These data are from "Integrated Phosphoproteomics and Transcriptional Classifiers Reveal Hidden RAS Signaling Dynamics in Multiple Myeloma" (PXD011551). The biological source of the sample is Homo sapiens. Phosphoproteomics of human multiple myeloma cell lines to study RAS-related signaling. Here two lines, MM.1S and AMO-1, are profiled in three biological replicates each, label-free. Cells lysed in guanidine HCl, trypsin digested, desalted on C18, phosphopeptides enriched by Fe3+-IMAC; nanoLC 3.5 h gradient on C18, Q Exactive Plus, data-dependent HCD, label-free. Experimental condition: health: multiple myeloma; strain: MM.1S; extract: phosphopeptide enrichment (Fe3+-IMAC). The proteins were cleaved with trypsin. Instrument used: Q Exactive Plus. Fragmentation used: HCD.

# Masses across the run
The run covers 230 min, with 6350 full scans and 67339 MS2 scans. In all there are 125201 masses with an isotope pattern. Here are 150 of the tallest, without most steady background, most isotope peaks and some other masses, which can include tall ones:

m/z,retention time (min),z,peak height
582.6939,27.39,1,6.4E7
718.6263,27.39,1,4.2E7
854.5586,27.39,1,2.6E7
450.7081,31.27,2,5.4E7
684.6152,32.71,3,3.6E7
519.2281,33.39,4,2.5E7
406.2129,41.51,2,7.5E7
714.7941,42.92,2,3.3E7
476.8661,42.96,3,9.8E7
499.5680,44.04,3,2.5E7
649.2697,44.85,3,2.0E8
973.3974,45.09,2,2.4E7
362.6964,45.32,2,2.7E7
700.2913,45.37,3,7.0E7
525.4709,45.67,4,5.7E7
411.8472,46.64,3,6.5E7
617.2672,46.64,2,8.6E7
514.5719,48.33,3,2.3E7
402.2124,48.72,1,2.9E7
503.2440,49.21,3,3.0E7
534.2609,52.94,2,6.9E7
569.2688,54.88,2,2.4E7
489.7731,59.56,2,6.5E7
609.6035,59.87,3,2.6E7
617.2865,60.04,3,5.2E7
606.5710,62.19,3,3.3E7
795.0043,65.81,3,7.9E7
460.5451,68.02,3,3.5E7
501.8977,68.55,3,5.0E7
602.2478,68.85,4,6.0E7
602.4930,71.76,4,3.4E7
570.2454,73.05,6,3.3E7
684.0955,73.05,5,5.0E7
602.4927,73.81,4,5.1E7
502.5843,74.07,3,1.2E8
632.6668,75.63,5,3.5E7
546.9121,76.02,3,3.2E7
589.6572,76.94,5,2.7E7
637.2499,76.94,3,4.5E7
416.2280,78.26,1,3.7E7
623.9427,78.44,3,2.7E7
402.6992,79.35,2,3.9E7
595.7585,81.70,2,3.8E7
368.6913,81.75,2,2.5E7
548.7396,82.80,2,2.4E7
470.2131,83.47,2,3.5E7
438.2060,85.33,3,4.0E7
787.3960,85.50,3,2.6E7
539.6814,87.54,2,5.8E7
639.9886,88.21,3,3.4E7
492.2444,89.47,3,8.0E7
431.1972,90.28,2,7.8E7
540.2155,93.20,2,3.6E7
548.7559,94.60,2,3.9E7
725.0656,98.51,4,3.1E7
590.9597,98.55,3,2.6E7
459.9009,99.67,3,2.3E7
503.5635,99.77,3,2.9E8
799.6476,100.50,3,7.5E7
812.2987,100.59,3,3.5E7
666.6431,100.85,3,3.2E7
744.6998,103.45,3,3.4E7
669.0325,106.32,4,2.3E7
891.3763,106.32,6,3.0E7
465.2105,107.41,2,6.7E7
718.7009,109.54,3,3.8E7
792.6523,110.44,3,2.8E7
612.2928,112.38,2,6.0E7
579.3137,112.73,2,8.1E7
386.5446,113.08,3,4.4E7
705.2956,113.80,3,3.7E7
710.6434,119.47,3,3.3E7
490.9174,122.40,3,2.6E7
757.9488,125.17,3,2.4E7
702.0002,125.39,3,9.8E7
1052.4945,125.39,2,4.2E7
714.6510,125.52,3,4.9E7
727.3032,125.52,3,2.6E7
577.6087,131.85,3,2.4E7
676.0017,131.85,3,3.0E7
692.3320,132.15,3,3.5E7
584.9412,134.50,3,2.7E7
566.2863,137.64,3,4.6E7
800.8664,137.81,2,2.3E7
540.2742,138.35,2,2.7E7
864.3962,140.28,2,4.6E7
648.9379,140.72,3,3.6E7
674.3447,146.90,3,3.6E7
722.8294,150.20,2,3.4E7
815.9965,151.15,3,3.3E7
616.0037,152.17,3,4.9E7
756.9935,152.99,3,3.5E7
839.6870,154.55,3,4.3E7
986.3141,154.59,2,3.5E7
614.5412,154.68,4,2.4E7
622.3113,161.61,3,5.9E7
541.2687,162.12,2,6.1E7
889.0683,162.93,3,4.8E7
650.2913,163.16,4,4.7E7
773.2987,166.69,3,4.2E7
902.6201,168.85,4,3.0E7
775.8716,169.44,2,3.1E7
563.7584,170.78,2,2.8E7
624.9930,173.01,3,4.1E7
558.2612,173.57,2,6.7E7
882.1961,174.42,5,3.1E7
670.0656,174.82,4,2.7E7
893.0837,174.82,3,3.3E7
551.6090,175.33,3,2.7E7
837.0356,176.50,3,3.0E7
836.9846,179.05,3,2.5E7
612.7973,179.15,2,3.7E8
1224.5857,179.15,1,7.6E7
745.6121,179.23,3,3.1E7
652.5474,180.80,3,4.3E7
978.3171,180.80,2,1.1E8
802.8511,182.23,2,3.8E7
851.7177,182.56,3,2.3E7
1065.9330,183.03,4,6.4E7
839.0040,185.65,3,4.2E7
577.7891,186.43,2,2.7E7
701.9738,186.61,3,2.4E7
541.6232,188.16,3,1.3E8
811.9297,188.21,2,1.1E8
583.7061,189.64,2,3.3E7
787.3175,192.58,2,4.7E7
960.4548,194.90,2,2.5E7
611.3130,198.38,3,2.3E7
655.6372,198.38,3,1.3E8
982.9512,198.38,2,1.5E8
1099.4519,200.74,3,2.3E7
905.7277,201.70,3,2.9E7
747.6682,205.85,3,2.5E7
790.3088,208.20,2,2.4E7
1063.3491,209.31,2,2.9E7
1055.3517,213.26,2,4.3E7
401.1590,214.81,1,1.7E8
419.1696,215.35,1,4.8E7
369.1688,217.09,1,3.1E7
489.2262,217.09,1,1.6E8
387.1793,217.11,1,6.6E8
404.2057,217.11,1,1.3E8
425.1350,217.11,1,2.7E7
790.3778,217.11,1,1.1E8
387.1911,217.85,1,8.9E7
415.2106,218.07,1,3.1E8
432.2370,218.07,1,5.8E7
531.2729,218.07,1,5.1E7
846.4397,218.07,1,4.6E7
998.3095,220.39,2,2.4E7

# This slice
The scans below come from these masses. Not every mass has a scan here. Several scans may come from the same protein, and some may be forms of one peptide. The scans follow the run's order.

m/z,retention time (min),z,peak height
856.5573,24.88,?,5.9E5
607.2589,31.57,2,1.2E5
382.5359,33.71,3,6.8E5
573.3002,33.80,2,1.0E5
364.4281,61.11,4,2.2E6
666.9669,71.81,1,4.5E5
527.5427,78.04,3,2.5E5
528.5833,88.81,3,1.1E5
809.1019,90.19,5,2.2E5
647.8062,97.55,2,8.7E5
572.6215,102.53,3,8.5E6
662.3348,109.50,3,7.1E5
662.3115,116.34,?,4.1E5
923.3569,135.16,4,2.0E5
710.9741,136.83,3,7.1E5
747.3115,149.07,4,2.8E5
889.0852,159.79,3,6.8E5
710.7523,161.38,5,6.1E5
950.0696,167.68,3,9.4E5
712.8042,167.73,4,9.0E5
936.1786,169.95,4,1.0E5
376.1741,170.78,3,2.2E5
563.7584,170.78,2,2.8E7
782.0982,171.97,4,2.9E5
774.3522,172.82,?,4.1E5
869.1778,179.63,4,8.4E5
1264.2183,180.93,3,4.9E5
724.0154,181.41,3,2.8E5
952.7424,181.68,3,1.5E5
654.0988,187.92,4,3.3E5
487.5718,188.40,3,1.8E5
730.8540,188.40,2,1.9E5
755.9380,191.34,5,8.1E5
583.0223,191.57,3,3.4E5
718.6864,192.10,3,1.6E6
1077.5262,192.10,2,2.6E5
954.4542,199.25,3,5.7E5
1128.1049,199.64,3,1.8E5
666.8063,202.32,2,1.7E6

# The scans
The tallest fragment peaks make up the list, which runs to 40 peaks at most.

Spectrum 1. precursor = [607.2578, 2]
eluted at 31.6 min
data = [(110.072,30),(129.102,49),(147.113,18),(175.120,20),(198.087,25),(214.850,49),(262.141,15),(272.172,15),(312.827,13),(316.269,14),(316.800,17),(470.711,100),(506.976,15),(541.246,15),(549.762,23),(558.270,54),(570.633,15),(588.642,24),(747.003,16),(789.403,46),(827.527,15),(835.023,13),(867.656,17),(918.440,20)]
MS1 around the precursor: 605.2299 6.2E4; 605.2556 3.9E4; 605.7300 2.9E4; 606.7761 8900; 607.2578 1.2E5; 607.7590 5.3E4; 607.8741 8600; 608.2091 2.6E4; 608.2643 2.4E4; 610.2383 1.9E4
What it could be: unidentified

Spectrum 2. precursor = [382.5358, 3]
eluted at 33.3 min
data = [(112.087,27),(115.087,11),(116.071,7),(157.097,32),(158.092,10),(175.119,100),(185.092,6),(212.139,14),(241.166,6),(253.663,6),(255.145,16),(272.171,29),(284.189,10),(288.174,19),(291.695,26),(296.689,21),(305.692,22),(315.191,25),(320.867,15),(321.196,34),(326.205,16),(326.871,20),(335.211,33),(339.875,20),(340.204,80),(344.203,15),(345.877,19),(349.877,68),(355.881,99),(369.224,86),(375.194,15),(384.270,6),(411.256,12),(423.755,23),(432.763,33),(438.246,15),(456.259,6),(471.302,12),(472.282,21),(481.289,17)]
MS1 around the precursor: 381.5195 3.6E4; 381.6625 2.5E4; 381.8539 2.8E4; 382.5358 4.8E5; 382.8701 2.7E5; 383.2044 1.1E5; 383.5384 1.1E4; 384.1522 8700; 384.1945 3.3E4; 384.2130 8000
What it could be: {"SPLRRS(ph)PPR": "highly likely", "S(ph)PLRRSPPR": "less likely"}
Too few site-determining ions to place the modification firmly.
Source protein: RNA-binding protein 14 (RBM14, Q96PK6)
Interpreted peaks for the first candidate: 175.119 (y1), 272.171 (y2), 369.224 (y3), 185.092 (b2), 305.692 (b5 2+), 158.092 (y1-NH3), 255.145 (y2-NH3), 438.246 (y4-H3PO4), 296.689 (b5-H2O 2+), 340.204 (b6-H3PO4 2+), 157.097 (a2), 349.877 (precursor-H3PO4 3+), 112.087 (imm. R-NH3)

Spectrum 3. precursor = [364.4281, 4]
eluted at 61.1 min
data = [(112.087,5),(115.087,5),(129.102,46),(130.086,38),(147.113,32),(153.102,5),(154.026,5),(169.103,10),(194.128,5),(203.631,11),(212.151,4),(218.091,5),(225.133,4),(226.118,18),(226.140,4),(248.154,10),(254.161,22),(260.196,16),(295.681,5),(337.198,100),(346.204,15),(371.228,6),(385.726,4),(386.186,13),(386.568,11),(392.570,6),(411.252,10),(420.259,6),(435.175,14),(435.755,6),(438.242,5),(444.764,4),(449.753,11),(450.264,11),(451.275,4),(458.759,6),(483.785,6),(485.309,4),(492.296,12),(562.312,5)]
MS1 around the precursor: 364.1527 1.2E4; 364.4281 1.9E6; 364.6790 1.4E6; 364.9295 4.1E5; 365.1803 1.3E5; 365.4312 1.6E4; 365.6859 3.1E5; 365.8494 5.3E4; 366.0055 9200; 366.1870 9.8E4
What it could be: {"T(ph)PRTPRT(ph)PQLK": "more likely than not", "T(ph)PRT(ph)PRTPQLK": "less likely"}
Too few site-determining ions to place the modification firmly.
Source protein: La-related protein 1 (LARP1, Q6PKG0)
Interpreted peaks for the first candidate: 147.113 (y1), 260.196 (y2), 485.309 (y4), 435.175 (b3), 218.091 (b3 2+), 129.102 (y1-H2O), 130.086 (y1-NH3), 371.228 (y3-NH3), 411.252 (y7-H3PO4 2+), 337.198 (b3-H3PO4), 169.103 (b3-H3PO4 2+), 438.242 (b4-H3PO4), 346.204 (b6-H3PO4 2+), 386.186 (b6-H2O 2+), 154.026 (a1), 226.118 (internal PQ), 254.161 (internal PR), 112.087 (imm. R-NH3)

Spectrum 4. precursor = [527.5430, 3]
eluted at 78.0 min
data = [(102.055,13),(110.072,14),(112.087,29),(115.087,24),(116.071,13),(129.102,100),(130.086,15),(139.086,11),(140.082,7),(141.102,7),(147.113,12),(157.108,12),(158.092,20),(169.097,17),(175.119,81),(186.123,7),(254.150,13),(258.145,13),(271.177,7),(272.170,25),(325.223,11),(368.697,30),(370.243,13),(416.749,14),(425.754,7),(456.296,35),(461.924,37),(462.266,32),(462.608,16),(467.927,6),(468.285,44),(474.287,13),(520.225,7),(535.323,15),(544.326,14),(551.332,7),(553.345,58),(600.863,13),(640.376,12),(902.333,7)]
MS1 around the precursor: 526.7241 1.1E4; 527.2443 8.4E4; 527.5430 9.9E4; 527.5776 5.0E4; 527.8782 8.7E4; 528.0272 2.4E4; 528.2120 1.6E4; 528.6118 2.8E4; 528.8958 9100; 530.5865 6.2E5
What it could be: {"KAAVLS(ph)DS(ph)EDEEK": "highly likely"}
Source protein: Protein IWS1 homolog (IWS1, Q96ST2)
Interpreted peaks: 147.113 (y1), 520.225 (y4), 271.177 (b3), 370.243 (b4), 129.102 (y1-H2O), 130.086 (y1-NH3), 258.145 (y2-H2O), 254.150 (b3-NH3), 102.055 (imm. E)

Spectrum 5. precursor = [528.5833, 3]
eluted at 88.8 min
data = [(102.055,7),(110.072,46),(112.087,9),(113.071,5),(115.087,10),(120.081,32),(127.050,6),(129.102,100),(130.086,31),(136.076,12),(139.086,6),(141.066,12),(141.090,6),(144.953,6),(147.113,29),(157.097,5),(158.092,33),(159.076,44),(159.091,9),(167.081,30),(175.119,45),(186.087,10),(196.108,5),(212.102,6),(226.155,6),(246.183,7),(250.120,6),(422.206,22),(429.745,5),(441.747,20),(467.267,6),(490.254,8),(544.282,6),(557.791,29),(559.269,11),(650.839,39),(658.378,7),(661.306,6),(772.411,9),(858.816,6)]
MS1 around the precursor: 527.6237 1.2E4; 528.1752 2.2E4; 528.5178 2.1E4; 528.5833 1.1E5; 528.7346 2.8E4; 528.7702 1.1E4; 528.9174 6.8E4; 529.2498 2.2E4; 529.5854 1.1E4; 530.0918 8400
What it could be: not identified

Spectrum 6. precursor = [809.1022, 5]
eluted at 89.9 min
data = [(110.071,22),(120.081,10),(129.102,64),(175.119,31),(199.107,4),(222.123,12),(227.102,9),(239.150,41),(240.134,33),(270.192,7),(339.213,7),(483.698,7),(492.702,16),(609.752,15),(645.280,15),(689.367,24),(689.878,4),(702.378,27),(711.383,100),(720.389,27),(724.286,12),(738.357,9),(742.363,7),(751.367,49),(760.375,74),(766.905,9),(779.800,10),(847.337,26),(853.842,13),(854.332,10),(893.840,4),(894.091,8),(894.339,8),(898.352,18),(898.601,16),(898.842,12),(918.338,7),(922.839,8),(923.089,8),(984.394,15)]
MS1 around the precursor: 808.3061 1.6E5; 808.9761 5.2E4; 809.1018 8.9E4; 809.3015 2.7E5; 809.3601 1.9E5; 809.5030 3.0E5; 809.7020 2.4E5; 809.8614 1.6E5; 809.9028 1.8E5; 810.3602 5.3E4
What it could be: {"QKPES(ph)DDDS(ph)DRENKGEDTEMQNDSFHSDSHMDR": "less likely", "QKPESDDDS(ph)DRENKGEDT(ph)EMQNDSFHSDSHMDR": "less likely", "QKPES(ph)DDDSDRENKGEDT(ph)EMQNDSFHSDSHMDR": "less likely"}
Too few site-determining ions to place the modification firmly.
Source protein: Protein IWS1 homolog (IWS1, Q96ST2), if the peptide is right
Interpreted peaks for the first candidate: 175.119 (y1), 645.280 (y5), 847.337 (y7), 984.394 (y8), 492.702 (y8 2+), 609.752 (y10 2+), 724.286 (y12 2+), 853.842 (y14 2+), 483.698 (y8-H2O 2+), 779.800 (y13-NH3 2+), 239.150 (b2-H2O), 240.134 (b2-NH3), 120.081 (b2-H2O 2+), 110.071 (imm. H)

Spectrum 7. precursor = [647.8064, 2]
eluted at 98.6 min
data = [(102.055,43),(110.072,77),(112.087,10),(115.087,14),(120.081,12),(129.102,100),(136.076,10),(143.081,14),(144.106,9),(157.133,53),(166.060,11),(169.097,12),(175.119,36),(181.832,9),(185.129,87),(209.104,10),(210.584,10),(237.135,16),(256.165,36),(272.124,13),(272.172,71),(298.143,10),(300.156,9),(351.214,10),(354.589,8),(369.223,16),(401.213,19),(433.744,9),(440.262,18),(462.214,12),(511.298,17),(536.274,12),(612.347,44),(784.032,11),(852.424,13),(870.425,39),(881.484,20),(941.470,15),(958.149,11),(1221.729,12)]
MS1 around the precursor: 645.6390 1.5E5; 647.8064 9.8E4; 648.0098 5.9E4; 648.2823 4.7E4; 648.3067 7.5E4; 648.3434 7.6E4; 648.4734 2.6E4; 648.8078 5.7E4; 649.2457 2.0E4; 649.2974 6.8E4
What it could be: {"LAAAEETAVS(ph)PR": "almost certain"}
Source protein: Protein PAXX (PAXX, Q9BUH6)
Interpreted peaks: 175.119 (y1), 272.172 (y2), 185.129 (b2), 256.165 (b3), 440.262 (y4-H3PO4), 511.298 (y5-H3PO4), 612.347 (y6-H3PO4), 870.425 (y8-H3PO4), 941.470 (y9-H3PO4), 157.133 (a2), 115.087 (internal AA-CO), 143.081 (internal AA), 272.124 (internal AAE), 102.055 (imm. E), 112.087 (imm. R-NH3)

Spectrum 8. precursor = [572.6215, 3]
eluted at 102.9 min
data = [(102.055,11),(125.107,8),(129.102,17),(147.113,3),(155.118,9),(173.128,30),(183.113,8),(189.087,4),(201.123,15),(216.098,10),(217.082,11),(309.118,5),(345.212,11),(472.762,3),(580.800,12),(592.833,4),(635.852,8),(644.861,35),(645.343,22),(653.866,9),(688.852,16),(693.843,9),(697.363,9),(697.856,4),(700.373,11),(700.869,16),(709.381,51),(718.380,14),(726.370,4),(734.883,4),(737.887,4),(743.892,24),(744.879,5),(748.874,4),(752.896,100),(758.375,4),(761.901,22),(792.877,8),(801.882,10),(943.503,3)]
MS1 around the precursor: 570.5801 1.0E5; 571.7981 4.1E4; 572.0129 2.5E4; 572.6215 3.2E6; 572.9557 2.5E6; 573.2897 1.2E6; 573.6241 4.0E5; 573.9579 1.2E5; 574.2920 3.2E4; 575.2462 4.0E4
What it could be: {"LSESQLSFRRS(ph)PTK": "more likely than not", "LSES(ph)QLSFRRSPTK": "less likely", "LSESQLS(ph)FRRSPTK": "less likely"}
Too few site-determining ions to place the modification firmly.
Source protein: RNA-binding protein 14 (RBM14, Q96PK6)
Interpreted peaks for the first candidate: 147.113 (y1), 345.212 (y3), 693.843 (y11 2+), 758.375 (y12 2+), 801.882 (y13 2+), 201.123 (b2), 129.102 (y1-H2O), 644.861 (y11-H3PO4 2+), 709.381 (y12-H3PO4 2+), 752.896 (y13-H3PO4 2+), 792.877 (y13-H2O 2+), 183.113 (b2-H2O), 173.128 (a2), 189.087 (internal SE-CO), 216.098 (internal SQ), 217.082 (internal SE), 102.055 (imm. E)

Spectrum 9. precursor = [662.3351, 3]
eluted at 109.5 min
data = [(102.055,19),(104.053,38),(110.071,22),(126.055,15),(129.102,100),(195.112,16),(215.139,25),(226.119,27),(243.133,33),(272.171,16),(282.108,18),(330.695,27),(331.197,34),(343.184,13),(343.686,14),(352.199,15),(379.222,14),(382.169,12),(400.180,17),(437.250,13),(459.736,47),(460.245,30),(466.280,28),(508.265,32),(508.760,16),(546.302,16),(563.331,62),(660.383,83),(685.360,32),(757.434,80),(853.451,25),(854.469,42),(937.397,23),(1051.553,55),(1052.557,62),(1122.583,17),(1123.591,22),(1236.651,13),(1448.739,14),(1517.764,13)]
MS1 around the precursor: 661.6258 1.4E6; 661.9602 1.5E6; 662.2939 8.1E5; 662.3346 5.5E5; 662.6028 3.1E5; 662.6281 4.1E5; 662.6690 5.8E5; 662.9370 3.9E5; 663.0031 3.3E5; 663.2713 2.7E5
What it could be: {"LESTS(ph)PKGGPPPPPPPPPR": "about even", "LES(ph)TSPKGGPPPPPPPPPR": "less likely", "LEST(ph)SPKGGPPPPPPPPPR": "less likely"}
Too few site-determining ions to place the modification firmly.
Source protein: Protein ENL (MLLT1, Q03111)
Interpreted peaks for the first candidate: 272.171 (y2), 466.280 (y4), 563.331 (y5), 660.383 (y6), 330.695 (y6 2+), 757.434 (y7), 379.222 (y7 2+), 243.133 (b2), 937.397 (b9), 352.199 (y3-NH3), 546.302 (y5-NH3), 215.139 (a2), 437.250 (internal PKGGP), 102.055 (imm. E)

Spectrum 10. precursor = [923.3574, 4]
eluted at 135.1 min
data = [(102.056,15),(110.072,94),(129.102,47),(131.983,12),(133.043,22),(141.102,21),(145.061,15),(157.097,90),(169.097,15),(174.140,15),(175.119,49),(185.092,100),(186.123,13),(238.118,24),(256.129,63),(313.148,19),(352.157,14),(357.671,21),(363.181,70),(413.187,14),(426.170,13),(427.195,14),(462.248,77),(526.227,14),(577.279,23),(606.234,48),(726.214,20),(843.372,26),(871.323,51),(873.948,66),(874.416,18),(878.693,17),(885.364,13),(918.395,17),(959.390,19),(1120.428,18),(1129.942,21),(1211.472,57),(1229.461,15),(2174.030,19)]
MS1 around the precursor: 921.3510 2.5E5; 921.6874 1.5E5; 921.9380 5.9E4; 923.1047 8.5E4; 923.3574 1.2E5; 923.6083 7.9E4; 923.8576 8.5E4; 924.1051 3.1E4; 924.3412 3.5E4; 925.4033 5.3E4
What it could be: unknown

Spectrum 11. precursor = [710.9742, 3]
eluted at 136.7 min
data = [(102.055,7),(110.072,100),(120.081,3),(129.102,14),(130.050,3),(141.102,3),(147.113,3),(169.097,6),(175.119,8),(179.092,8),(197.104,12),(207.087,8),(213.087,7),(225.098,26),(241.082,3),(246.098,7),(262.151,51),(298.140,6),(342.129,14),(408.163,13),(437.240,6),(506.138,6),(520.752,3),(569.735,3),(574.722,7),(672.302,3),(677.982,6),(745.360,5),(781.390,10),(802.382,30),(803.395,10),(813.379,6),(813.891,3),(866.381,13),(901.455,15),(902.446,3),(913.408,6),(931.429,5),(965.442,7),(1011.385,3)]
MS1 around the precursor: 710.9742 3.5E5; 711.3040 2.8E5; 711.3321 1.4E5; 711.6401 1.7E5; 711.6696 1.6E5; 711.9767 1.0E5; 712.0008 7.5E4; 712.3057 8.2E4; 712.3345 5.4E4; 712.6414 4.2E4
What it could be: {"HSS(ph)NPPLESHVGWVM(ox)DSR": "more likely than not", "HS(ph)SNPPLESHVGWVM(ox)DSR": "less likely"}
Too few site-determining ions to place the modification firmly.
Source protein: La-related protein 1 (LARP1, Q6PKG0)
Interpreted peaks for the first candidate: 175.119 (y1), 262.151 (y2), 866.381 (y7), 965.442 (y8), 225.098 (b2), 506.138 (b4), 745.360 (y6-CH4SO), 802.382 (y7-CH4SO), 901.455 (y8-CH4SO), 207.087 (b2-H2O), 408.163 (b4-H3PO4), 931.429 (b9-H3PO4), 1011.385 (b9-H2O), 197.104 (a2), 437.240 (internal PPLE), 102.055 (imm. E), 110.072 (imm. H)

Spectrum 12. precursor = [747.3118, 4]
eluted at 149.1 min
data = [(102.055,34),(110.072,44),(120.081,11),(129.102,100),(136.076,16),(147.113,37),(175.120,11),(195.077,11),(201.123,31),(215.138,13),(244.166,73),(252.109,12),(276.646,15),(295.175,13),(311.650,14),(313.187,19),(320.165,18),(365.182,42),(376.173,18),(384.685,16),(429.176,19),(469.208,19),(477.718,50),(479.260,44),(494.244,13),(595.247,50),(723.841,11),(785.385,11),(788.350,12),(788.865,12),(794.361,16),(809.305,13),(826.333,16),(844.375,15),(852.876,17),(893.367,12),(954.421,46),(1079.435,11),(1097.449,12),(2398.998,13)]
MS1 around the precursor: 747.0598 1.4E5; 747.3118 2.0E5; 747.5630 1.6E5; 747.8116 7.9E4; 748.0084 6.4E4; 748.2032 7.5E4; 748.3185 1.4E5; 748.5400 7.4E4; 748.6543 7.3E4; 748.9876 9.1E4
What it could be: {"KTAHNSEADLEES(ph)FNEHELEPSS(ph)PK isolated at M+1": "highly likely"}
Source protein: PHD finger protein 6 (PHF6, Q8IWS0)
Interpreted peaks: 147.113 (y1), 244.166 (y2), 595.247 (y5), 276.646 (b5 2+), 320.165 (b6 2+), 384.685 (b7 2+), 954.421 (b9), 477.718 (b9 2+), 129.102 (y1-H2O), 313.187 (y3-H3PO4), 311.650 (b6-NH3 2+), 376.173 (b7-NH3 2+), 469.208 (b9-NH3 2+), 252.109 (internal HN), 102.055 (imm. E), 110.072 (imm. H), 120.081 (imm. F)

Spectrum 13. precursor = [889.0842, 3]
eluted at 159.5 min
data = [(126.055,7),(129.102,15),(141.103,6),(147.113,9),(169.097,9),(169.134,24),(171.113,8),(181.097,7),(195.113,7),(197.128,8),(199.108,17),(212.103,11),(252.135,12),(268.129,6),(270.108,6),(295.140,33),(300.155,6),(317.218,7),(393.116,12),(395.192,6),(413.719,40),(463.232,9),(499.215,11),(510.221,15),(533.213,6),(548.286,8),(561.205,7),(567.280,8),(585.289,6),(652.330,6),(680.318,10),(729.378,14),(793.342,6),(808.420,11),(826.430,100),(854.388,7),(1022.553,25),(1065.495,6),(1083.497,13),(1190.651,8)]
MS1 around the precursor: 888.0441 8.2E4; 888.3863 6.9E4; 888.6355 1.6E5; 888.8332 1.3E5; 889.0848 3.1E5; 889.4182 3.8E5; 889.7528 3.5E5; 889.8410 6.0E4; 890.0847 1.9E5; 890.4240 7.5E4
What it could be: {"TPTPSTPGDTQPNT(ph)PAPVPPAEDGIK": "highly likely"}
Source protein: Chromodomain-helicase-DNA-binding protein 4 (CHD4, Q14839)
Interpreted peaks: 147.113 (y1), 317.218 (y3), 729.378 (y7), 826.430 (y8), 413.719 (y8 2+), 1022.553 (y10), 1190.651 (y12), 199.108 (b2), 300.155 (b3), 585.289 (b6), 854.388 (b9), 1083.497 (b11), 129.102 (y1-H2O), 808.420 (y8-H2O), 181.097 (b2-H2O), 567.280 (b6-H2O), 171.113 (a2), 141.103 (internal PA-CO), 169.097 (internal PA), 169.134 (internal PV-CO), 195.113 (internal PP), 197.128 (internal PV), 212.103 (internal PN), 270.108 (internal PGD), 393.116 (internal PNT(ph)), 395.192 (internal PPAE), 499.215 (internal PGDTQ), 510.221 (internal PPAED), 561.205 (internal PNT(ph)PA)

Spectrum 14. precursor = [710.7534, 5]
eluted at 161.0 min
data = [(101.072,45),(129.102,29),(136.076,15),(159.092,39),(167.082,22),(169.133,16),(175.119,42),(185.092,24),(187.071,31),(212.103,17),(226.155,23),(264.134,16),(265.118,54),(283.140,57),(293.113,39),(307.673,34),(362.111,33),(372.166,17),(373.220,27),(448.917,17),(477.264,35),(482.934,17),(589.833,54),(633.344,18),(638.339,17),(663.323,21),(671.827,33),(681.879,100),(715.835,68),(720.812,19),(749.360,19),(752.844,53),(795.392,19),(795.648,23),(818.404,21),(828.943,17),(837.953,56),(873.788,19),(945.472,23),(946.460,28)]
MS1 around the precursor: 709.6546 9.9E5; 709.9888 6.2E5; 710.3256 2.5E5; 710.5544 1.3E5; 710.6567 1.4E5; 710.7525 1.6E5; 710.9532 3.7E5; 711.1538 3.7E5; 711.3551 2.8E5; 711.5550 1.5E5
What it could be: {"WGQPPS(ph)PTPVPRPPDADPNTPSPKPLEGRPER": "about even", "WGQPPSPT(ph)PVPRPPDADPNTPSPKPLEGRPER": "less likely"}
Too few site-determining ions to place the modification firmly.
Source protein: Chromodomain-helicase-DNA-binding protein 4 (CHD4, Q14839)
Interpreted peaks for the first candidate: 175.119 (y1), 307.673 (y5 2+), 477.264 (y8 2+), 589.833 (y10 2+), 633.344 (y11 2+), 681.879 (y12 2+), 837.953 (y15 2+), 873.788 (y24 3+), 372.166 (b3), 828.943 (y15-H2O 2+), 283.140 (internal GQP), 362.111 (internal PPS(ph)), 101.072 (imm. Q), 159.092 (imm. W)

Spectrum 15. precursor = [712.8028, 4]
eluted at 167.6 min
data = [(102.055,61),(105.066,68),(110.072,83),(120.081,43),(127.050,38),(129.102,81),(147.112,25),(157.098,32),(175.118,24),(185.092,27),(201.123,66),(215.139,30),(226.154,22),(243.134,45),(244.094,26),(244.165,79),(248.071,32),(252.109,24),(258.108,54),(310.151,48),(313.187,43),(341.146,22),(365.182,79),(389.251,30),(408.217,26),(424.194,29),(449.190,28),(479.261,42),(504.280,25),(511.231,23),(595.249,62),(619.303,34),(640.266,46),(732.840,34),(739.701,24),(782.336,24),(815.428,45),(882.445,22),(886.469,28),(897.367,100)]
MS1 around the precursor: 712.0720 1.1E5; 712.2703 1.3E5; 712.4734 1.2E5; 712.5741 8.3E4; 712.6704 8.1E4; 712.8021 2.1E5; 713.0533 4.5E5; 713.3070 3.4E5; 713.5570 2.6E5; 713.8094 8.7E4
What it could be: {"TAHNSEAADLEESFNEHELEPSS(ph)PK": "highly likely"}
Source protein: a variant or close relative of PHD finger protein 6 (PHF6, Q8IWS0)
Interpreted peaks: 147.112 (y1), 244.165 (y2), 595.249 (y5), 310.151 (b3), 424.194 (b4), 511.231 (b5), 640.266 (b6), 782.336 (b8), 897.367 (b9), 449.190 (b9 2+), 129.102 (y1-H2O), 226.154 (y2-H2O), 313.187 (y3-H3PO4), 157.098 (y3-H3PO4 2+), 258.108 (internal AAD), 102.055 (imm. E), 110.072 (imm. H), 120.081 (imm. F)

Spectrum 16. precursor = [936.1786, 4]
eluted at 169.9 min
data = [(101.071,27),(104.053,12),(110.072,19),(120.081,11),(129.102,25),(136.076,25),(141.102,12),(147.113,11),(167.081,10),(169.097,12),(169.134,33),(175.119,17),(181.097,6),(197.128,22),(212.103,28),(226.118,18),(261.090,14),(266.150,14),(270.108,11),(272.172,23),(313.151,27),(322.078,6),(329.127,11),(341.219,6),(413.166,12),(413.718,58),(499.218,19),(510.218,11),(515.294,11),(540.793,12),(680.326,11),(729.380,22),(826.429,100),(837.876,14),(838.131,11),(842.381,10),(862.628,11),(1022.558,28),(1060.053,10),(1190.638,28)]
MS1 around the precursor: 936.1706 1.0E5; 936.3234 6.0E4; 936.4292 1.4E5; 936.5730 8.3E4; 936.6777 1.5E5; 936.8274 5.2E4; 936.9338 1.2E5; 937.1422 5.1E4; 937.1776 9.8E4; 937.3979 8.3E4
What it could be: unidentified

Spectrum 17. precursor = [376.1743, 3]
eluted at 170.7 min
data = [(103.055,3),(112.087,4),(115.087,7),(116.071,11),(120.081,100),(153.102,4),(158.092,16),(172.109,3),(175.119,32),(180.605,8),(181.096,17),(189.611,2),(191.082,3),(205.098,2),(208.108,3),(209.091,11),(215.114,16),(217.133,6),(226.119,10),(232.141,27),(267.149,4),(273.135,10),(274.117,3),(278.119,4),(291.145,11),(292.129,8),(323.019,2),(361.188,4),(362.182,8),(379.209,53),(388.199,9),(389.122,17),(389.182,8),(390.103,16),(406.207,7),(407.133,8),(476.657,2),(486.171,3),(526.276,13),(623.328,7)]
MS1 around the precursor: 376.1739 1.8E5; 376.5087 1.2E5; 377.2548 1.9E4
What it could be: {"QPT(ph)PPFFGR": "almost certain"}
Source protein: RNA-binding protein 14 (RBM14, Q96PK6)
Interpreted peaks: 175.119 (y1), 232.141 (y2), 379.209 (y3), 526.276 (y4), 623.328 (y5), 226.119 (b2), 407.133 (b3), 158.092 (y1-NH3), 215.114 (y2-NH3), 362.182 (y3-NH3), 208.108 (b2-H2O), 209.091 (b2-NH3), 389.122 (b3-H2O), 390.103 (b3-NH3), 406.207 (b4-H3PO4), 486.171 (b4-H2O), 205.098 (internal FG), 112.087 (imm. R-NH3), 120.081 (imm. F)

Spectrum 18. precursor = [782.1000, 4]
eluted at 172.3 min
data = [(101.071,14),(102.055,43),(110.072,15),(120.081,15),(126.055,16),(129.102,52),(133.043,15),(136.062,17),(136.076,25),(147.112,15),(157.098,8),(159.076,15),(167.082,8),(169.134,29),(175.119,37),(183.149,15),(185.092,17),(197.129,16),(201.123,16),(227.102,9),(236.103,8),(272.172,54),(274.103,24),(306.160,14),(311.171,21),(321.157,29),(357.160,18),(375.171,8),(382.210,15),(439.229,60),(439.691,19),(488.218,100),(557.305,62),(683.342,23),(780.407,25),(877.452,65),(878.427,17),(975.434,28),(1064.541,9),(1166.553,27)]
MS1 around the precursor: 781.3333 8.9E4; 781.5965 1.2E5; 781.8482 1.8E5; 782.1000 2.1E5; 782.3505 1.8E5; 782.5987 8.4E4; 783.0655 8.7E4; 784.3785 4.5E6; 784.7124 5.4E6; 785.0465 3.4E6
What it could be: {"LTC(cam)MQSC(cam)SAPVNAGPSSLASEPPGS(ph)PSTPR isolated at M+2": "about even"}
Source protein: Tonsoku-like protein (TONSL, Q96HA7), if the peptide is right
Interpreted peaks: 175.119 (y1), 272.172 (y2), 557.305 (y5), 439.691 (y8 2+), 975.434 (y9), 488.218 (y9 2+), 375.171 (b3), 683.342 (y7-H3PO4), 780.407 (y8-H3PO4), 877.452 (y9-H3PO4), 439.229 (y9-H3PO4 2+), 197.129 (b2-H2O), 357.160 (b3-H2O), 157.098 (internal PS-CO), 159.076 (internal SA), 167.082 (internal PS-H2O), 185.092 (internal PS), 201.123 (internal SL), 227.102 (internal EP), 311.171 (internal PVN), 382.210 (internal APVN), 101.071 (imm. Q), 102.055 (imm. E), 133.043 (imm. C(cam))

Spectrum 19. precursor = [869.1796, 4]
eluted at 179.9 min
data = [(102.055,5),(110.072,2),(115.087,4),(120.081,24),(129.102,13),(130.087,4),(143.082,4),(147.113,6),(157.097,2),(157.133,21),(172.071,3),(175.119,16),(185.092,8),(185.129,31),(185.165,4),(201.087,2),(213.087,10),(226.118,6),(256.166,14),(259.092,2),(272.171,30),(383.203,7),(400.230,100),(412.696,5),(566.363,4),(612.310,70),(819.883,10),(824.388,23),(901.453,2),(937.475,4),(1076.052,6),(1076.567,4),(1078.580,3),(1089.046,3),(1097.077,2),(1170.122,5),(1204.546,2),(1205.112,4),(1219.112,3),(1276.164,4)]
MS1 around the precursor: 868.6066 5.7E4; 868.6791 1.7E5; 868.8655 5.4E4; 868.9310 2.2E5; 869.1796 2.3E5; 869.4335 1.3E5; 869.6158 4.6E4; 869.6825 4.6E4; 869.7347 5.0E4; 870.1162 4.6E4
What it could be: {"LAAAEETAVS(ph)PRKS(ph)PRPAGPQLFLPDPDPQR isolated at M+2": "more likely than not", "LAAAEET(ph)AVS(ph)PRKSPRPAGPQLFLPDPDPQR isolated at M+2": "less likely", "LAAAEET(ph)AVSPRKS(ph)PRPAGPQLFLPDPDPQR isolated at M+2": "less likely"}
Too few site-determining ions to place the modification firmly.
Source protein: Protein PAXX (PAXX, Q9BUH6)
Interpreted peaks for the first candidate: 175.119 (y1), 400.230 (y3), 612.310 (y5), 824.388 (y7), 412.696 (y7 2+), 937.475 (y8), 185.129 (b2), 256.166 (b3), 383.203 (y3-NH3), 1089.046 (b21-H3PO4 2+), 1219.112 (b23-H3PO4 2+), 157.133 (a2), 115.087 (internal AA-CO), 143.082 (internal AA), 185.092 (internal PD-CO), 201.087 (internal AE), 213.087 (internal PD), 226.118 (internal PQ), 259.092 (internal EE), 102.055 (imm. E), 120.081 (imm. F)

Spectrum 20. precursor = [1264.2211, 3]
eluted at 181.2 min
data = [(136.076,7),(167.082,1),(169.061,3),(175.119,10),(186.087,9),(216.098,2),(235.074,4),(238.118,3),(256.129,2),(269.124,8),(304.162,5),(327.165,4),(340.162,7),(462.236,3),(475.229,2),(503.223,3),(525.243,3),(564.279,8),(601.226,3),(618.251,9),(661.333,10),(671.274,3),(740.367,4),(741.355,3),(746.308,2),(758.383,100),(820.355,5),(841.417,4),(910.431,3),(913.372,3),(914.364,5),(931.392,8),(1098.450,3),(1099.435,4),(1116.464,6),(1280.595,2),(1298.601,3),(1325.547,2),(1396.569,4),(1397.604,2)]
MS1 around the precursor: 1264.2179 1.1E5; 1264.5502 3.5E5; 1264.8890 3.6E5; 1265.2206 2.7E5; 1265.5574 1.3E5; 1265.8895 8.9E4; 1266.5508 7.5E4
What it could be: {"GQPGNAYDGAGQPSAAYLSM(ox)SQGAVANANST(ph)PPPYER": "more likely than not", "GQPGNAYDGAGQPSAAYLSM(ox)SQGAVANANS(ph)TPPPYER": "less likely"}
Too few site-determining ions to place the modification firmly.
Source protein: RNA-binding protein 14 (RBM14, Q96PK6)
Interpreted peaks for the first candidate: 175.119 (y1), 304.162 (y2), 564.279 (y4), 661.333 (y5), 758.383 (y6), 1325.547 (y11), 186.087 (b2), 340.162 (b4), 525.243 (b6), 931.392 (b10), 1116.464 (b12), 740.367 (y6-H2O), 741.355 (y6-NH3), 841.417 (y7-H3PO4), 1298.601 (y12-H3PO4), 169.061 (b2-NH3), 671.274 (b7-NH3), 913.372 (b10-H2O), 914.364 (b10-NH3), 1098.450 (b12-H2O), 1099.435 (b12-NH3), 216.098 (internal SQ), 235.074 (internal SM(ox)), 238.118 (internal PSA-H2O), 256.129 (internal PSA), 269.124 (internal PGN), 327.165 (internal PSAA), 503.223 (internal PGNAY), 618.251 (internal PGNAYD), 136.076 (imm. Y)

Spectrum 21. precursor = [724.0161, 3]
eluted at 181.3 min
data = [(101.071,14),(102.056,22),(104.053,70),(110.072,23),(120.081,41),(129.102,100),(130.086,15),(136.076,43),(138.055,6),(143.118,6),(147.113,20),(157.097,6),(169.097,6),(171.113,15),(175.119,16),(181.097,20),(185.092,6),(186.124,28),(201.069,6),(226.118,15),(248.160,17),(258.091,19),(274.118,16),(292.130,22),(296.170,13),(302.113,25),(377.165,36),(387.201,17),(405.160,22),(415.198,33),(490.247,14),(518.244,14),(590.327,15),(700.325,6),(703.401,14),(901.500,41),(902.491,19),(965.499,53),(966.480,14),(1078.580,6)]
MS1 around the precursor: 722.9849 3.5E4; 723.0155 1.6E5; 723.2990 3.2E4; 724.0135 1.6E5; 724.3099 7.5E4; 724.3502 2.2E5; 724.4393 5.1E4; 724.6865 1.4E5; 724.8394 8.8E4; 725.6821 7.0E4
What it could be: {"MS(ph)GFIYQGKLPTTGM(ox)TITK": "highly likely"}
Source protein: Rho guanine nucleotide exchange factor 7 (ARHGEF7, Q14155)
Interpreted peaks: 147.113 (y1), 248.160 (y2), 965.499 (y9), 1078.580 (y10), 129.102 (y1-H2O), 130.086 (y1-NH3), 703.401 (y7-CH4SO), 901.500 (y9-CH4SO), 201.069 (b2-H3PO4), 258.091 (b3-H3PO4), 405.160 (b4-H3PO4), 518.244 (b5-H3PO4), 101.071 (imm. Q), 104.053 (imm. M), 120.081 (imm. F), 136.076 (imm. Y)

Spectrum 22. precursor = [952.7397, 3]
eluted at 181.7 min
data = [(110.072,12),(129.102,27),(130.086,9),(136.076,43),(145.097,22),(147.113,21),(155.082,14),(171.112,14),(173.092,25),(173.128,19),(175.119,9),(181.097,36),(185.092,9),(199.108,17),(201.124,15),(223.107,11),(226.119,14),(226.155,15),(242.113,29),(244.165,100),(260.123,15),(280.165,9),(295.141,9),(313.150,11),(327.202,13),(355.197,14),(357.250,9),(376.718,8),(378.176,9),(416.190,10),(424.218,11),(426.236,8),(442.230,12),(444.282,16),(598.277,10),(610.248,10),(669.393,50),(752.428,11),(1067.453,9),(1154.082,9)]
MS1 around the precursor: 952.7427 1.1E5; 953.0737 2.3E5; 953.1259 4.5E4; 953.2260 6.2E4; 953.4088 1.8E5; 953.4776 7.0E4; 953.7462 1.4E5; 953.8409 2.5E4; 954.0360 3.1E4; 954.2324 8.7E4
What it could be: {"TASISSS(ph)PSEGTPTVGSYGC(cam)T(ph)PQSLPK": "less likely", "TASISSSPSEGTPTVGS(ph)YGC(cam)T(ph)PQSLPK": "less likely", "TASISSSPSEGT(ph)PTVGSYGC(cam)T(ph)PQSLPK": "less likely", "TASISSSPSEGTPT(ph)VGSYGC(cam)T(ph)PQSLPK": "less likely"}
Too few site-determining ions to place the modification firmly.
Source protein: La-related protein 1 (LARP1, Q6PKG0), if the peptide is right
Interpreted peaks for the first candidate: 147.113 (y1), 244.165 (y2), 357.250 (y3), 444.282 (y4), 669.393 (y6), 1067.453 (y9), 173.092 (b2), 260.123 (b3), 129.102 (y1-H2O), 130.086 (y1-NH3), 226.155 (y2-H2O), 752.428 (y7-H3PO4), 376.718 (y7-H3PO4 2+), 155.082 (b2-H2O), 242.113 (b3-H2O), 355.197 (b4-H2O), 442.230 (b5-H2O), 145.097 (a2), 171.112 (internal TP-CO), 173.128 (internal SI-CO), 181.097 (internal TP-H2O), 185.092 (internal PS), 199.108 (internal TP), 201.124 (internal SI), 226.119 (internal PQ), 295.141 (internal PQS-H2O), 313.150 (internal PQS), 426.236 (internal PQSL), 136.076 (imm. Y)

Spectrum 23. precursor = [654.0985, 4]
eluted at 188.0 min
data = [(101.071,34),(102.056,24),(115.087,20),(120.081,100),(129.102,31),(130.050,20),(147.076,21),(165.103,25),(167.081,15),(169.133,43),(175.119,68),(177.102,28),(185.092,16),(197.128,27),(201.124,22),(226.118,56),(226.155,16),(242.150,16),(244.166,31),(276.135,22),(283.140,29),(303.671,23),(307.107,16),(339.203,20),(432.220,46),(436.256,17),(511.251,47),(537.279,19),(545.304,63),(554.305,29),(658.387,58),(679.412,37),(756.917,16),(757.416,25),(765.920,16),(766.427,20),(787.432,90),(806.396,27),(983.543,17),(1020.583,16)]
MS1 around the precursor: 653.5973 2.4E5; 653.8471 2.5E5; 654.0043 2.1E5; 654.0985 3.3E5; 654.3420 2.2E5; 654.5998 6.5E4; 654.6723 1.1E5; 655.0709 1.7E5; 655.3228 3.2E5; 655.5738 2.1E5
What it could be: {"QSRIS(ph)PIQKPQGLDPVEILQER isolated at M+2": "more likely than not", "QS(ph)RISPIQKPQGLDPVEILQER isolated at M+2": "less likely"}
Too few site-determining ions to place the modification firmly.
Source protein: SWI/SNF-related matrix-associated actin-dependent regulator of chromatin subfamily A member 2 (SMARCA2, P51531)
Interpreted peaks for the first candidate: 175.119 (y1), 432.220 (y3), 545.304 (y4), 658.387 (y5), 787.432 (y6), 983.543 (y8), 554.305 (b5-H3PO4), 765.920 (b14-H3PO4 2+), 806.396 (b14-NH3 2+), 101.071 (a1), 283.140 (internal PQG), 339.203 (internal PIQ), 511.251 (internal PQGLD), 102.056 (imm. E), 766.427 (b14-H3PO4 2+ isotope)

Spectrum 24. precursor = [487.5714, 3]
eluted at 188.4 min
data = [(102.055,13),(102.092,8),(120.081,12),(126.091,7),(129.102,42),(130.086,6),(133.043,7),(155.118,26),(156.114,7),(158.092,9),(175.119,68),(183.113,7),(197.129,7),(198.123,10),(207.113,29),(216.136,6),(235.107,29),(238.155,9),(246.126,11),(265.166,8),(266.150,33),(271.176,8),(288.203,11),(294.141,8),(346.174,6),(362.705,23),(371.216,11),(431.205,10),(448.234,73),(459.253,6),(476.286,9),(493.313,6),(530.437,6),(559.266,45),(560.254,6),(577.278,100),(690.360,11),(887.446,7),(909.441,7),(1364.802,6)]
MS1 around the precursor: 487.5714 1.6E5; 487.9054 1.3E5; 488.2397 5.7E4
What it could be: {"KSFLQS(ph)LEC(cam)LR": "almost certain"}
Source protein: Uncharacterized protein C11orf96 (C11orf96, Q7Z7L8)
Interpreted peaks: 175.119 (y1), 288.203 (y2), 448.234 (y3), 577.278 (y4), 690.360 (y5), 216.136 (b2), 476.286 (b4), 158.092 (y1-NH3), 271.176 (y2-NH3), 431.205 (y3-NH3), 559.266 (y4-H2O), 560.254 (y4-NH3), 887.446 (y7-H3PO4), 198.123 (b2-H2O), 346.174 (b3-NH3), 207.113 (internal SF-CO), 235.107 (internal SF), 102.055 (imm. E), 120.081 (imm. F), 133.043 (imm. C(cam))

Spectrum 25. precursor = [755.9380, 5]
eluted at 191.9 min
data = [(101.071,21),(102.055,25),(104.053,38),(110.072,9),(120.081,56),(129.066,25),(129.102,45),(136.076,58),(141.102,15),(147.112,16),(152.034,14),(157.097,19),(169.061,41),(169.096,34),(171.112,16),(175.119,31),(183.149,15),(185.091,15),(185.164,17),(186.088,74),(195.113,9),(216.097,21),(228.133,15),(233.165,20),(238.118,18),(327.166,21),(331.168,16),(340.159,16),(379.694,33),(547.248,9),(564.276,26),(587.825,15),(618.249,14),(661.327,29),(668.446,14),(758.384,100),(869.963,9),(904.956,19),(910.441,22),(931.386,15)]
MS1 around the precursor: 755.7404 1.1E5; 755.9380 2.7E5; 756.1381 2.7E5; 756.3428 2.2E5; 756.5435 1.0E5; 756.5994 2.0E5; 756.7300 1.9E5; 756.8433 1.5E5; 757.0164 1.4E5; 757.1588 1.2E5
What it could be: {"GQPGNAYDGAGQPSAAYLSMSQGAVANANST(ph)PPPYER isolated at M+1": "less likely", "GQPGNAYDGAGQPSAAYLSMSQGAVANANS(ph)TPPPYER isolated at M+1": "less likely"}
Too few site-determining ions to place the modification firmly.
Source protein: RNA-binding protein 14 (RBM14, Q96PK6), if the peptide is right
Interpreted peaks for the first candidate: 175.119 (y1), 564.276 (y4), 661.327 (y5), 331.168 (y5 2+), 758.384 (y6), 379.694 (y6 2+), 186.088 (b2), 340.159 (b4), 931.386 (b10), 547.248 (y4-NH3), 169.061 (b2-NH3), 129.066 (internal GA), 157.097 (internal PS-CO), 171.112 (internal AV), 185.091 (internal PS), 195.113 (internal PP), 216.097 (internal SQ), 228.133 (internal GAV), 327.166 (internal PSAA), 618.249 (internal PGNAYD), 101.071 (imm. Q), 102.055 (imm. E), 104.053 (imm. M), 136.076 (imm. Y)

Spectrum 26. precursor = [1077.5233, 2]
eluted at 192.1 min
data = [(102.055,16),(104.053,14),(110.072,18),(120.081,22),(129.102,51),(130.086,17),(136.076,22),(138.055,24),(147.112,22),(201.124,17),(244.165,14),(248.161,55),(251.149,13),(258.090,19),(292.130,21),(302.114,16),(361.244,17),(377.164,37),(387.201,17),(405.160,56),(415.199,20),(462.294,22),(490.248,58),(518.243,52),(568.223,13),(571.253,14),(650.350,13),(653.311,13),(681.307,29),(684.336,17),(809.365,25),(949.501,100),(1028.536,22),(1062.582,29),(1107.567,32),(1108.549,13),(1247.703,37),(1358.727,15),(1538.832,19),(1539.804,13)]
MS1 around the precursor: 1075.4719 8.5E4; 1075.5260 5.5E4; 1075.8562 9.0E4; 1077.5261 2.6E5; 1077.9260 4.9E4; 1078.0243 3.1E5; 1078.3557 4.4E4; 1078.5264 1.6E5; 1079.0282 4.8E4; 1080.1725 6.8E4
Compared with scan 21, this peptide measures about 15.99 Da lighter. Recurring here: that scan's y1 and y2. Moved by the same mass: that scan's y9 to 949.501, y10 to 1062.582.
What it could be: {"MS(ph)GFIYQGKLPTTGMTITK": "almost certain"}
Source protein: Rho guanine nucleotide exchange factor 7 (ARHGEF7, Q14155)
Interpreted peaks: 147.112 (y1), 248.161 (y2), 361.244 (y3), 462.294 (y4), 650.350 (y6), 949.501 (y9), 1062.582 (y10), 1247.703 (y12), 1538.832 (y14), 129.102 (y1-H2O), 130.086 (y1-NH3), 1358.727 (y13-NH3), 258.090 (b3-H3PO4), 405.160 (b4-H3PO4), 518.243 (b5-H3PO4), 681.307 (b6-H3PO4), 809.365 (b7-H3PO4), 1107.567 (b10-H3PO4), 1028.536 (precursor-H3PO4 2+), 292.130 (internal YQ), 104.053 (imm. M), 120.081 (imm. F), 136.076 (imm. Y)

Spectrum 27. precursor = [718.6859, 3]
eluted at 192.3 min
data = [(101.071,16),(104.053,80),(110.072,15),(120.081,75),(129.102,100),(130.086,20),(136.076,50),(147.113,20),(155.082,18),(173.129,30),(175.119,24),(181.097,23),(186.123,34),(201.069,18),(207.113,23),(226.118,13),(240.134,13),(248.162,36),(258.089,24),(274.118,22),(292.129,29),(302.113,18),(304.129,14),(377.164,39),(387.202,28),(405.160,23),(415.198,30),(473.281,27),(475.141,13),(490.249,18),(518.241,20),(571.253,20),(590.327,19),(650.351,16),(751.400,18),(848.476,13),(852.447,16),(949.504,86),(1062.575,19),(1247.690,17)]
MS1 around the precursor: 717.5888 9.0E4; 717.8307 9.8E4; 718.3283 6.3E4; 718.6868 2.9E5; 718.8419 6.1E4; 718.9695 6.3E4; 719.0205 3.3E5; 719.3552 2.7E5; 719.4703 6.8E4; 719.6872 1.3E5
Same neutral mass as scan 26, at another charge and at about the same time. Recurring here: that scan's y1, y2, y6, y9, y10 and y12.
What it could be: {"MS(ph)GFIYQGKLPTTGMTITK": "almost certain"}
Source protein: Rho guanine nucleotide exchange factor 7 (ARHGEF7, Q14155)
Interpreted peaks: 147.113 (y1), 248.162 (y2), 650.351 (y6), 751.400 (y7), 852.447 (y8), 949.504 (y9), 1062.575 (y10), 1247.690 (y12), 129.102 (y1-H2O), 130.086 (y1-NH3), 201.069 (b2-H3PO4), 258.089 (b3-H3PO4), 405.160 (b4-H3PO4), 518.241 (b5-H3PO4), 186.123 (internal GK), 292.129 (internal YQ), 101.071 (imm. Q), 104.053 (imm. M), 120.081 (imm. F), 136.076 (imm. Y)

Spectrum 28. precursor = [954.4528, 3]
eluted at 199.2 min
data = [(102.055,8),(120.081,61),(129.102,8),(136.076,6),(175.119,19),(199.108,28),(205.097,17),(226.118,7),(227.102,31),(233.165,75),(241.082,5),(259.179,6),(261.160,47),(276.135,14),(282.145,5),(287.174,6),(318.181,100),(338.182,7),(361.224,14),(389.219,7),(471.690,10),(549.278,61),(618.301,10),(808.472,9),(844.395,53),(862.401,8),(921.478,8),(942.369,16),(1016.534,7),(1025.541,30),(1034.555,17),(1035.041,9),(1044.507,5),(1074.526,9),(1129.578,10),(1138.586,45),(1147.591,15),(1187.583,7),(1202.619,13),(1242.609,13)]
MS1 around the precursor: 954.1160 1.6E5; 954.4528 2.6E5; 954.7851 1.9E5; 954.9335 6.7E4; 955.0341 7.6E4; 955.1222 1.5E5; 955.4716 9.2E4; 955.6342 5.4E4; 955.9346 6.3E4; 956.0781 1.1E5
What it could be: {"LFGAPEPSTIARS(ph)LPTTVPES(ph)PNYR isolated at M+1": "about even", "LFGAPEPS(ph)TIARSLPTTVPES(ph)PNYR isolated at M+1": "less likely", "LFGAPEPST(ph)IARSLPTTVPES(ph)PNYR isolated at M+1": "less likely"}
Too few site-determining ions to place the modification firmly.
Source protein: La-related protein 1 (LARP1, Q6PKG0)
Interpreted peaks for the first candidate: 175.119 (y1), 338.182 (y2), 549.278 (y4), 942.369 (y7), 471.690 (y7 2+), 261.160 (b2), 318.181 (b3), 389.219 (b4), 618.301 (y5-H3PO4), 844.395 (y7-H3PO4), 1044.507 (y9-H3PO4), 1242.609 (y11-H3PO4), 1074.526 (y19-H3PO4 2+), 1187.583 (y21-H3PO4 2+), 233.165 (a2), 361.224 (a4), 199.108 (internal PT), 205.097 (internal FG), 226.118 (internal GAP), 227.102 (internal PE), 276.135 (internal FGA), 102.055 (imm. E), 120.081 (imm. F), 136.076 (imm. Y)

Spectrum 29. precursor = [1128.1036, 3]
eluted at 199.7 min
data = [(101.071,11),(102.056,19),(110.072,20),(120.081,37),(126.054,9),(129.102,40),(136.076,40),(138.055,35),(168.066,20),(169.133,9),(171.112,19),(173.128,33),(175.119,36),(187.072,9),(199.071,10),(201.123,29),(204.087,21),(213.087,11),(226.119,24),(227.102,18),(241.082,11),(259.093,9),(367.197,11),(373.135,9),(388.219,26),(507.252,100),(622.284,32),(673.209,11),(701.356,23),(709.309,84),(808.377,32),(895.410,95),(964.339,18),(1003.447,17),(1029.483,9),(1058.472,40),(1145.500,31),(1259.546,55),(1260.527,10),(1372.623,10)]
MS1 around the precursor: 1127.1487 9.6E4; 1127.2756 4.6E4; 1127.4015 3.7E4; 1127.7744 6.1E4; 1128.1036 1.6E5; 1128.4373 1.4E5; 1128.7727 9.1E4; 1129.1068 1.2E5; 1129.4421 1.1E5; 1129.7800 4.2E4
What it could be: {"SSSEDDDLDVES(ph)DFDDASINSYSVSDGSTSR isolated at M+1": "about even", "SSSEDDDLDVESDFDDAS(ph)INSYSVSDGSTSR isolated at M+1": "less likely"}
Too few site-determining ions to place the modification firmly.
Source protein: Chromodomain-helicase-DNA-binding protein 4 (CHD4, Q14839), if the peptide is right
Interpreted peaks for the first candidate: 175.119 (y1), 507.252 (y5), 622.284 (y6), 709.309 (y7), 808.377 (y8), 895.410 (y9), 1058.472 (y10), 1145.500 (y11), 1259.546 (y12), 1372.623 (y13), 964.339 (b9), 373.135 (b4-H2O), 173.128 (internal SI-CO), 187.072 (internal DA), 201.123 (internal SI), 102.056 (imm. E), 120.081 (imm. F), 136.076 (imm. Y)

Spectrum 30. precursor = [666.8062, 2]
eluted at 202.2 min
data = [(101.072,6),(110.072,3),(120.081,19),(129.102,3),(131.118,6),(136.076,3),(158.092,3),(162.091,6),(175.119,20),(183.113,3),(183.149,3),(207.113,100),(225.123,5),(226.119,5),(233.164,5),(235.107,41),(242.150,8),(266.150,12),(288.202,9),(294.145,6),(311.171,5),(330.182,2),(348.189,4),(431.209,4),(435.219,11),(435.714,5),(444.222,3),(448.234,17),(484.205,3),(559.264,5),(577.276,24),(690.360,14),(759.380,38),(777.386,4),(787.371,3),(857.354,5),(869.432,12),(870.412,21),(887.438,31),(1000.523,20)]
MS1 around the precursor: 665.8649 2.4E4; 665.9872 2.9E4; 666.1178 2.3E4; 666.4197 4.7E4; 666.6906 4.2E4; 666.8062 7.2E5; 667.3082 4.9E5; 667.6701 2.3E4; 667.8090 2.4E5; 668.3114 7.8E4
Compared with scan 24, this peptide measures about 128.09 Da lighter. Shared peaks include that scan's y1, y2, y3, y4 and y5. Shifted by that mass: scan 24's b4 to 348.189 (b3 here).
What it could be: {"SFLQS(ph)LEC(cam)LR": "almost certain"}
Source protein: Uncharacterized protein C11orf96 (C11orf96, Q7Z7L8)
Interpreted peaks: 175.119 (y1), 288.202 (y2), 448.234 (y3), 577.276 (y4), 690.360 (y5), 857.354 (y6), 235.107 (b2), 348.189 (b3), 158.092 (y1-NH3), 431.209 (y3-NH3), 559.264 (y4-H2O), 759.380 (y6-H3PO4), 887.438 (y7-H3PO4), 444.222 (y7-H3PO4 2+), 484.205 (y7-H2O 2+), 1000.523 (y8-H3PO4), 330.182 (b3-H2O), 207.113 (a2), 242.150 (internal LQ), 101.072 (imm. Q), 120.081 (imm. F)

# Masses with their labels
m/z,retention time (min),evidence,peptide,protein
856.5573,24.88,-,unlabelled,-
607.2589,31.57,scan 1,unlabelled,-
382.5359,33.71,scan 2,SPLRRS(ph)PPR (site uncertain),RBM14
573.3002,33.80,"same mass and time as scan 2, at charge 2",SPLRRS(ph)PPR (site uncertain),RBM14
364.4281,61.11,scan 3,T(ph)PRTPRT(ph)PQLK (site uncertain),LARP1
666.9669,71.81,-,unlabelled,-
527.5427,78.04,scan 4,KAAVLS(ph)DS(ph)EDEEK,IWS1
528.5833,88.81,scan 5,unlabelled,-
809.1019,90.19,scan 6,QKPES(ph)DDDS(ph)DRENKGEDTEMQNDSFHSDSHMDR (only a guess),"IWS1, if the peptide is right"
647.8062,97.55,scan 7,LAAAEETAVS(ph)PR,PAXX
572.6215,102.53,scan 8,LSESQLSFRRS(ph)PTK (site uncertain),RBM14
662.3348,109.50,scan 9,LESTS(ph)PKGGPPPPPPPPPR (site uncertain),MLLT1
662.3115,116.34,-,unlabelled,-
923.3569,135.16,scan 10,unlabelled,-
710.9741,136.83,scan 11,HSS(ph)NPPLESHVGWVM(ox)DSR (site uncertain),LARP1
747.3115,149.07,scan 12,KTAHNSEADLEES(ph)FNEHELEPSS(ph)PK isolated at M+1,PHF6
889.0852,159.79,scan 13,TPTPSTPGDTQPNT(ph)PAPVPPAEDGIK,CHD4
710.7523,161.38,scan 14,WGQPPS(ph)PTPVPRPPDADPNTPSPKPLEGRPER (site uncertain),CHD4
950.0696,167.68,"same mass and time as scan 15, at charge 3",TAHNSEAADLEESFNEHELEPSS(ph)PK,a variant or close relative of PHF6
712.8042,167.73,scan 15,TAHNSEAADLEESFNEHELEPSS(ph)PK,a variant or close relative of PHF6
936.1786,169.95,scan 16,unlabelled,-
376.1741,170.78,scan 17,QPT(ph)PPFFGR,RBM14
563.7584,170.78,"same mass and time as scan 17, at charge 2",QPT(ph)PPFFGR,RBM14
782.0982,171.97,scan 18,LTC(cam)MQSC(cam)SAPVNAGPSSLASEPPGS(ph)PSTPR isolated at M+2 (uncertain),"TONSL, if the peptide is right"
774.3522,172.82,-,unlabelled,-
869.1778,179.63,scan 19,LAAAEETAVS(ph)PRKS(ph)PRPAGPQLFLPDPDPQR isolated at M+2 (site uncertain),PAXX
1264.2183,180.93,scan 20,GQPGNAYDGAGQPSAAYLSM(ox)SQGAVANANST(ph)PPPYER (site uncertain),RBM14
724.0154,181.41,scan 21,MS(ph)GFIYQGKLPTTGM(ox)TITK,ARHGEF7
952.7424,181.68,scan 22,TASISSS(ph)PSEGTPTVGSYGC(cam)T(ph)PQSLPK (only a guess),"LARP1, if the peptide is right"
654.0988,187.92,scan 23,QSRIS(ph)PIQKPQGLDPVEILQER isolated at M+2 (site uncertain),SMARCA2
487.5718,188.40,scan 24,KSFLQS(ph)LEC(cam)LR,C11orf96
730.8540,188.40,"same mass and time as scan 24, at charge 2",KSFLQS(ph)LEC(cam)LR,C11orf96
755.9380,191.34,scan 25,GQPGNAYDGAGQPSAAYLSMSQGAVANANST(ph)PPPYER isolated at M+1 (only a guess),"RBM14, if the peptide is right"
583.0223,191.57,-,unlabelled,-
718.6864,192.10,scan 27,MS(ph)GFIYQGKLPTTGMTITK,ARHGEF7
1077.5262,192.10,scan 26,MS(ph)GFIYQGKLPTTGMTITK,ARHGEF7
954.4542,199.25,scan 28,LFGAPEPSTIARS(ph)LPTTVPES(ph)PNYR isolated at M+1 (site uncertain),LARP1
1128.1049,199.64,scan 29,SSSEDDDLDVES(ph)DFDDASINSYSVSDGSTSR isolated at M+1 (uncertain),"CHD4, if the peptide is right"
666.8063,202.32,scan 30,SFLQS(ph)LEC(cam)LR,C11orf96

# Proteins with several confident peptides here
- Scans 2, 8, 17 and 20: 4 peptides of RNA-binding protein 14 (RBM14, Q96PK6). These scans cover residues 204-212, 215-223, 542-578 and 617-630 of its 669 residues. Scan 25 may belong here too.
- Scans 3, 11 and 28: 3 peptides of La-related protein 1 (LARP1, Q6PKG0). These scans cover residues 754-778, 782-792 and 822-839 of its 1096 residues. Scan 22 may belong here too.
- Scans 7 and 19: 2 peptides of Protein PAXX (PAXX, Q9BUH6). These scans cover residues 139-169 of its 204 residues.
- Scans 12 and 15: 2 peptides of PHD finger protein 6 (PHF6, Q8IWS0) or of its close relatives.
- Scans 13 and 14: 2 peptides of Chromodomain-helicase-DNA-binding protein 4 (CHD4, Q14839). These scans cover residues 510-541 and 1540-1565 of its 1912 residues. Scan 29 may belong here too.
- Scans 24 and 30: 2 peptides of Uncharacterized protein C11orf96 (C11orf96, Q7Z7L8). These scans cover residues 81-91 of its 122 residues.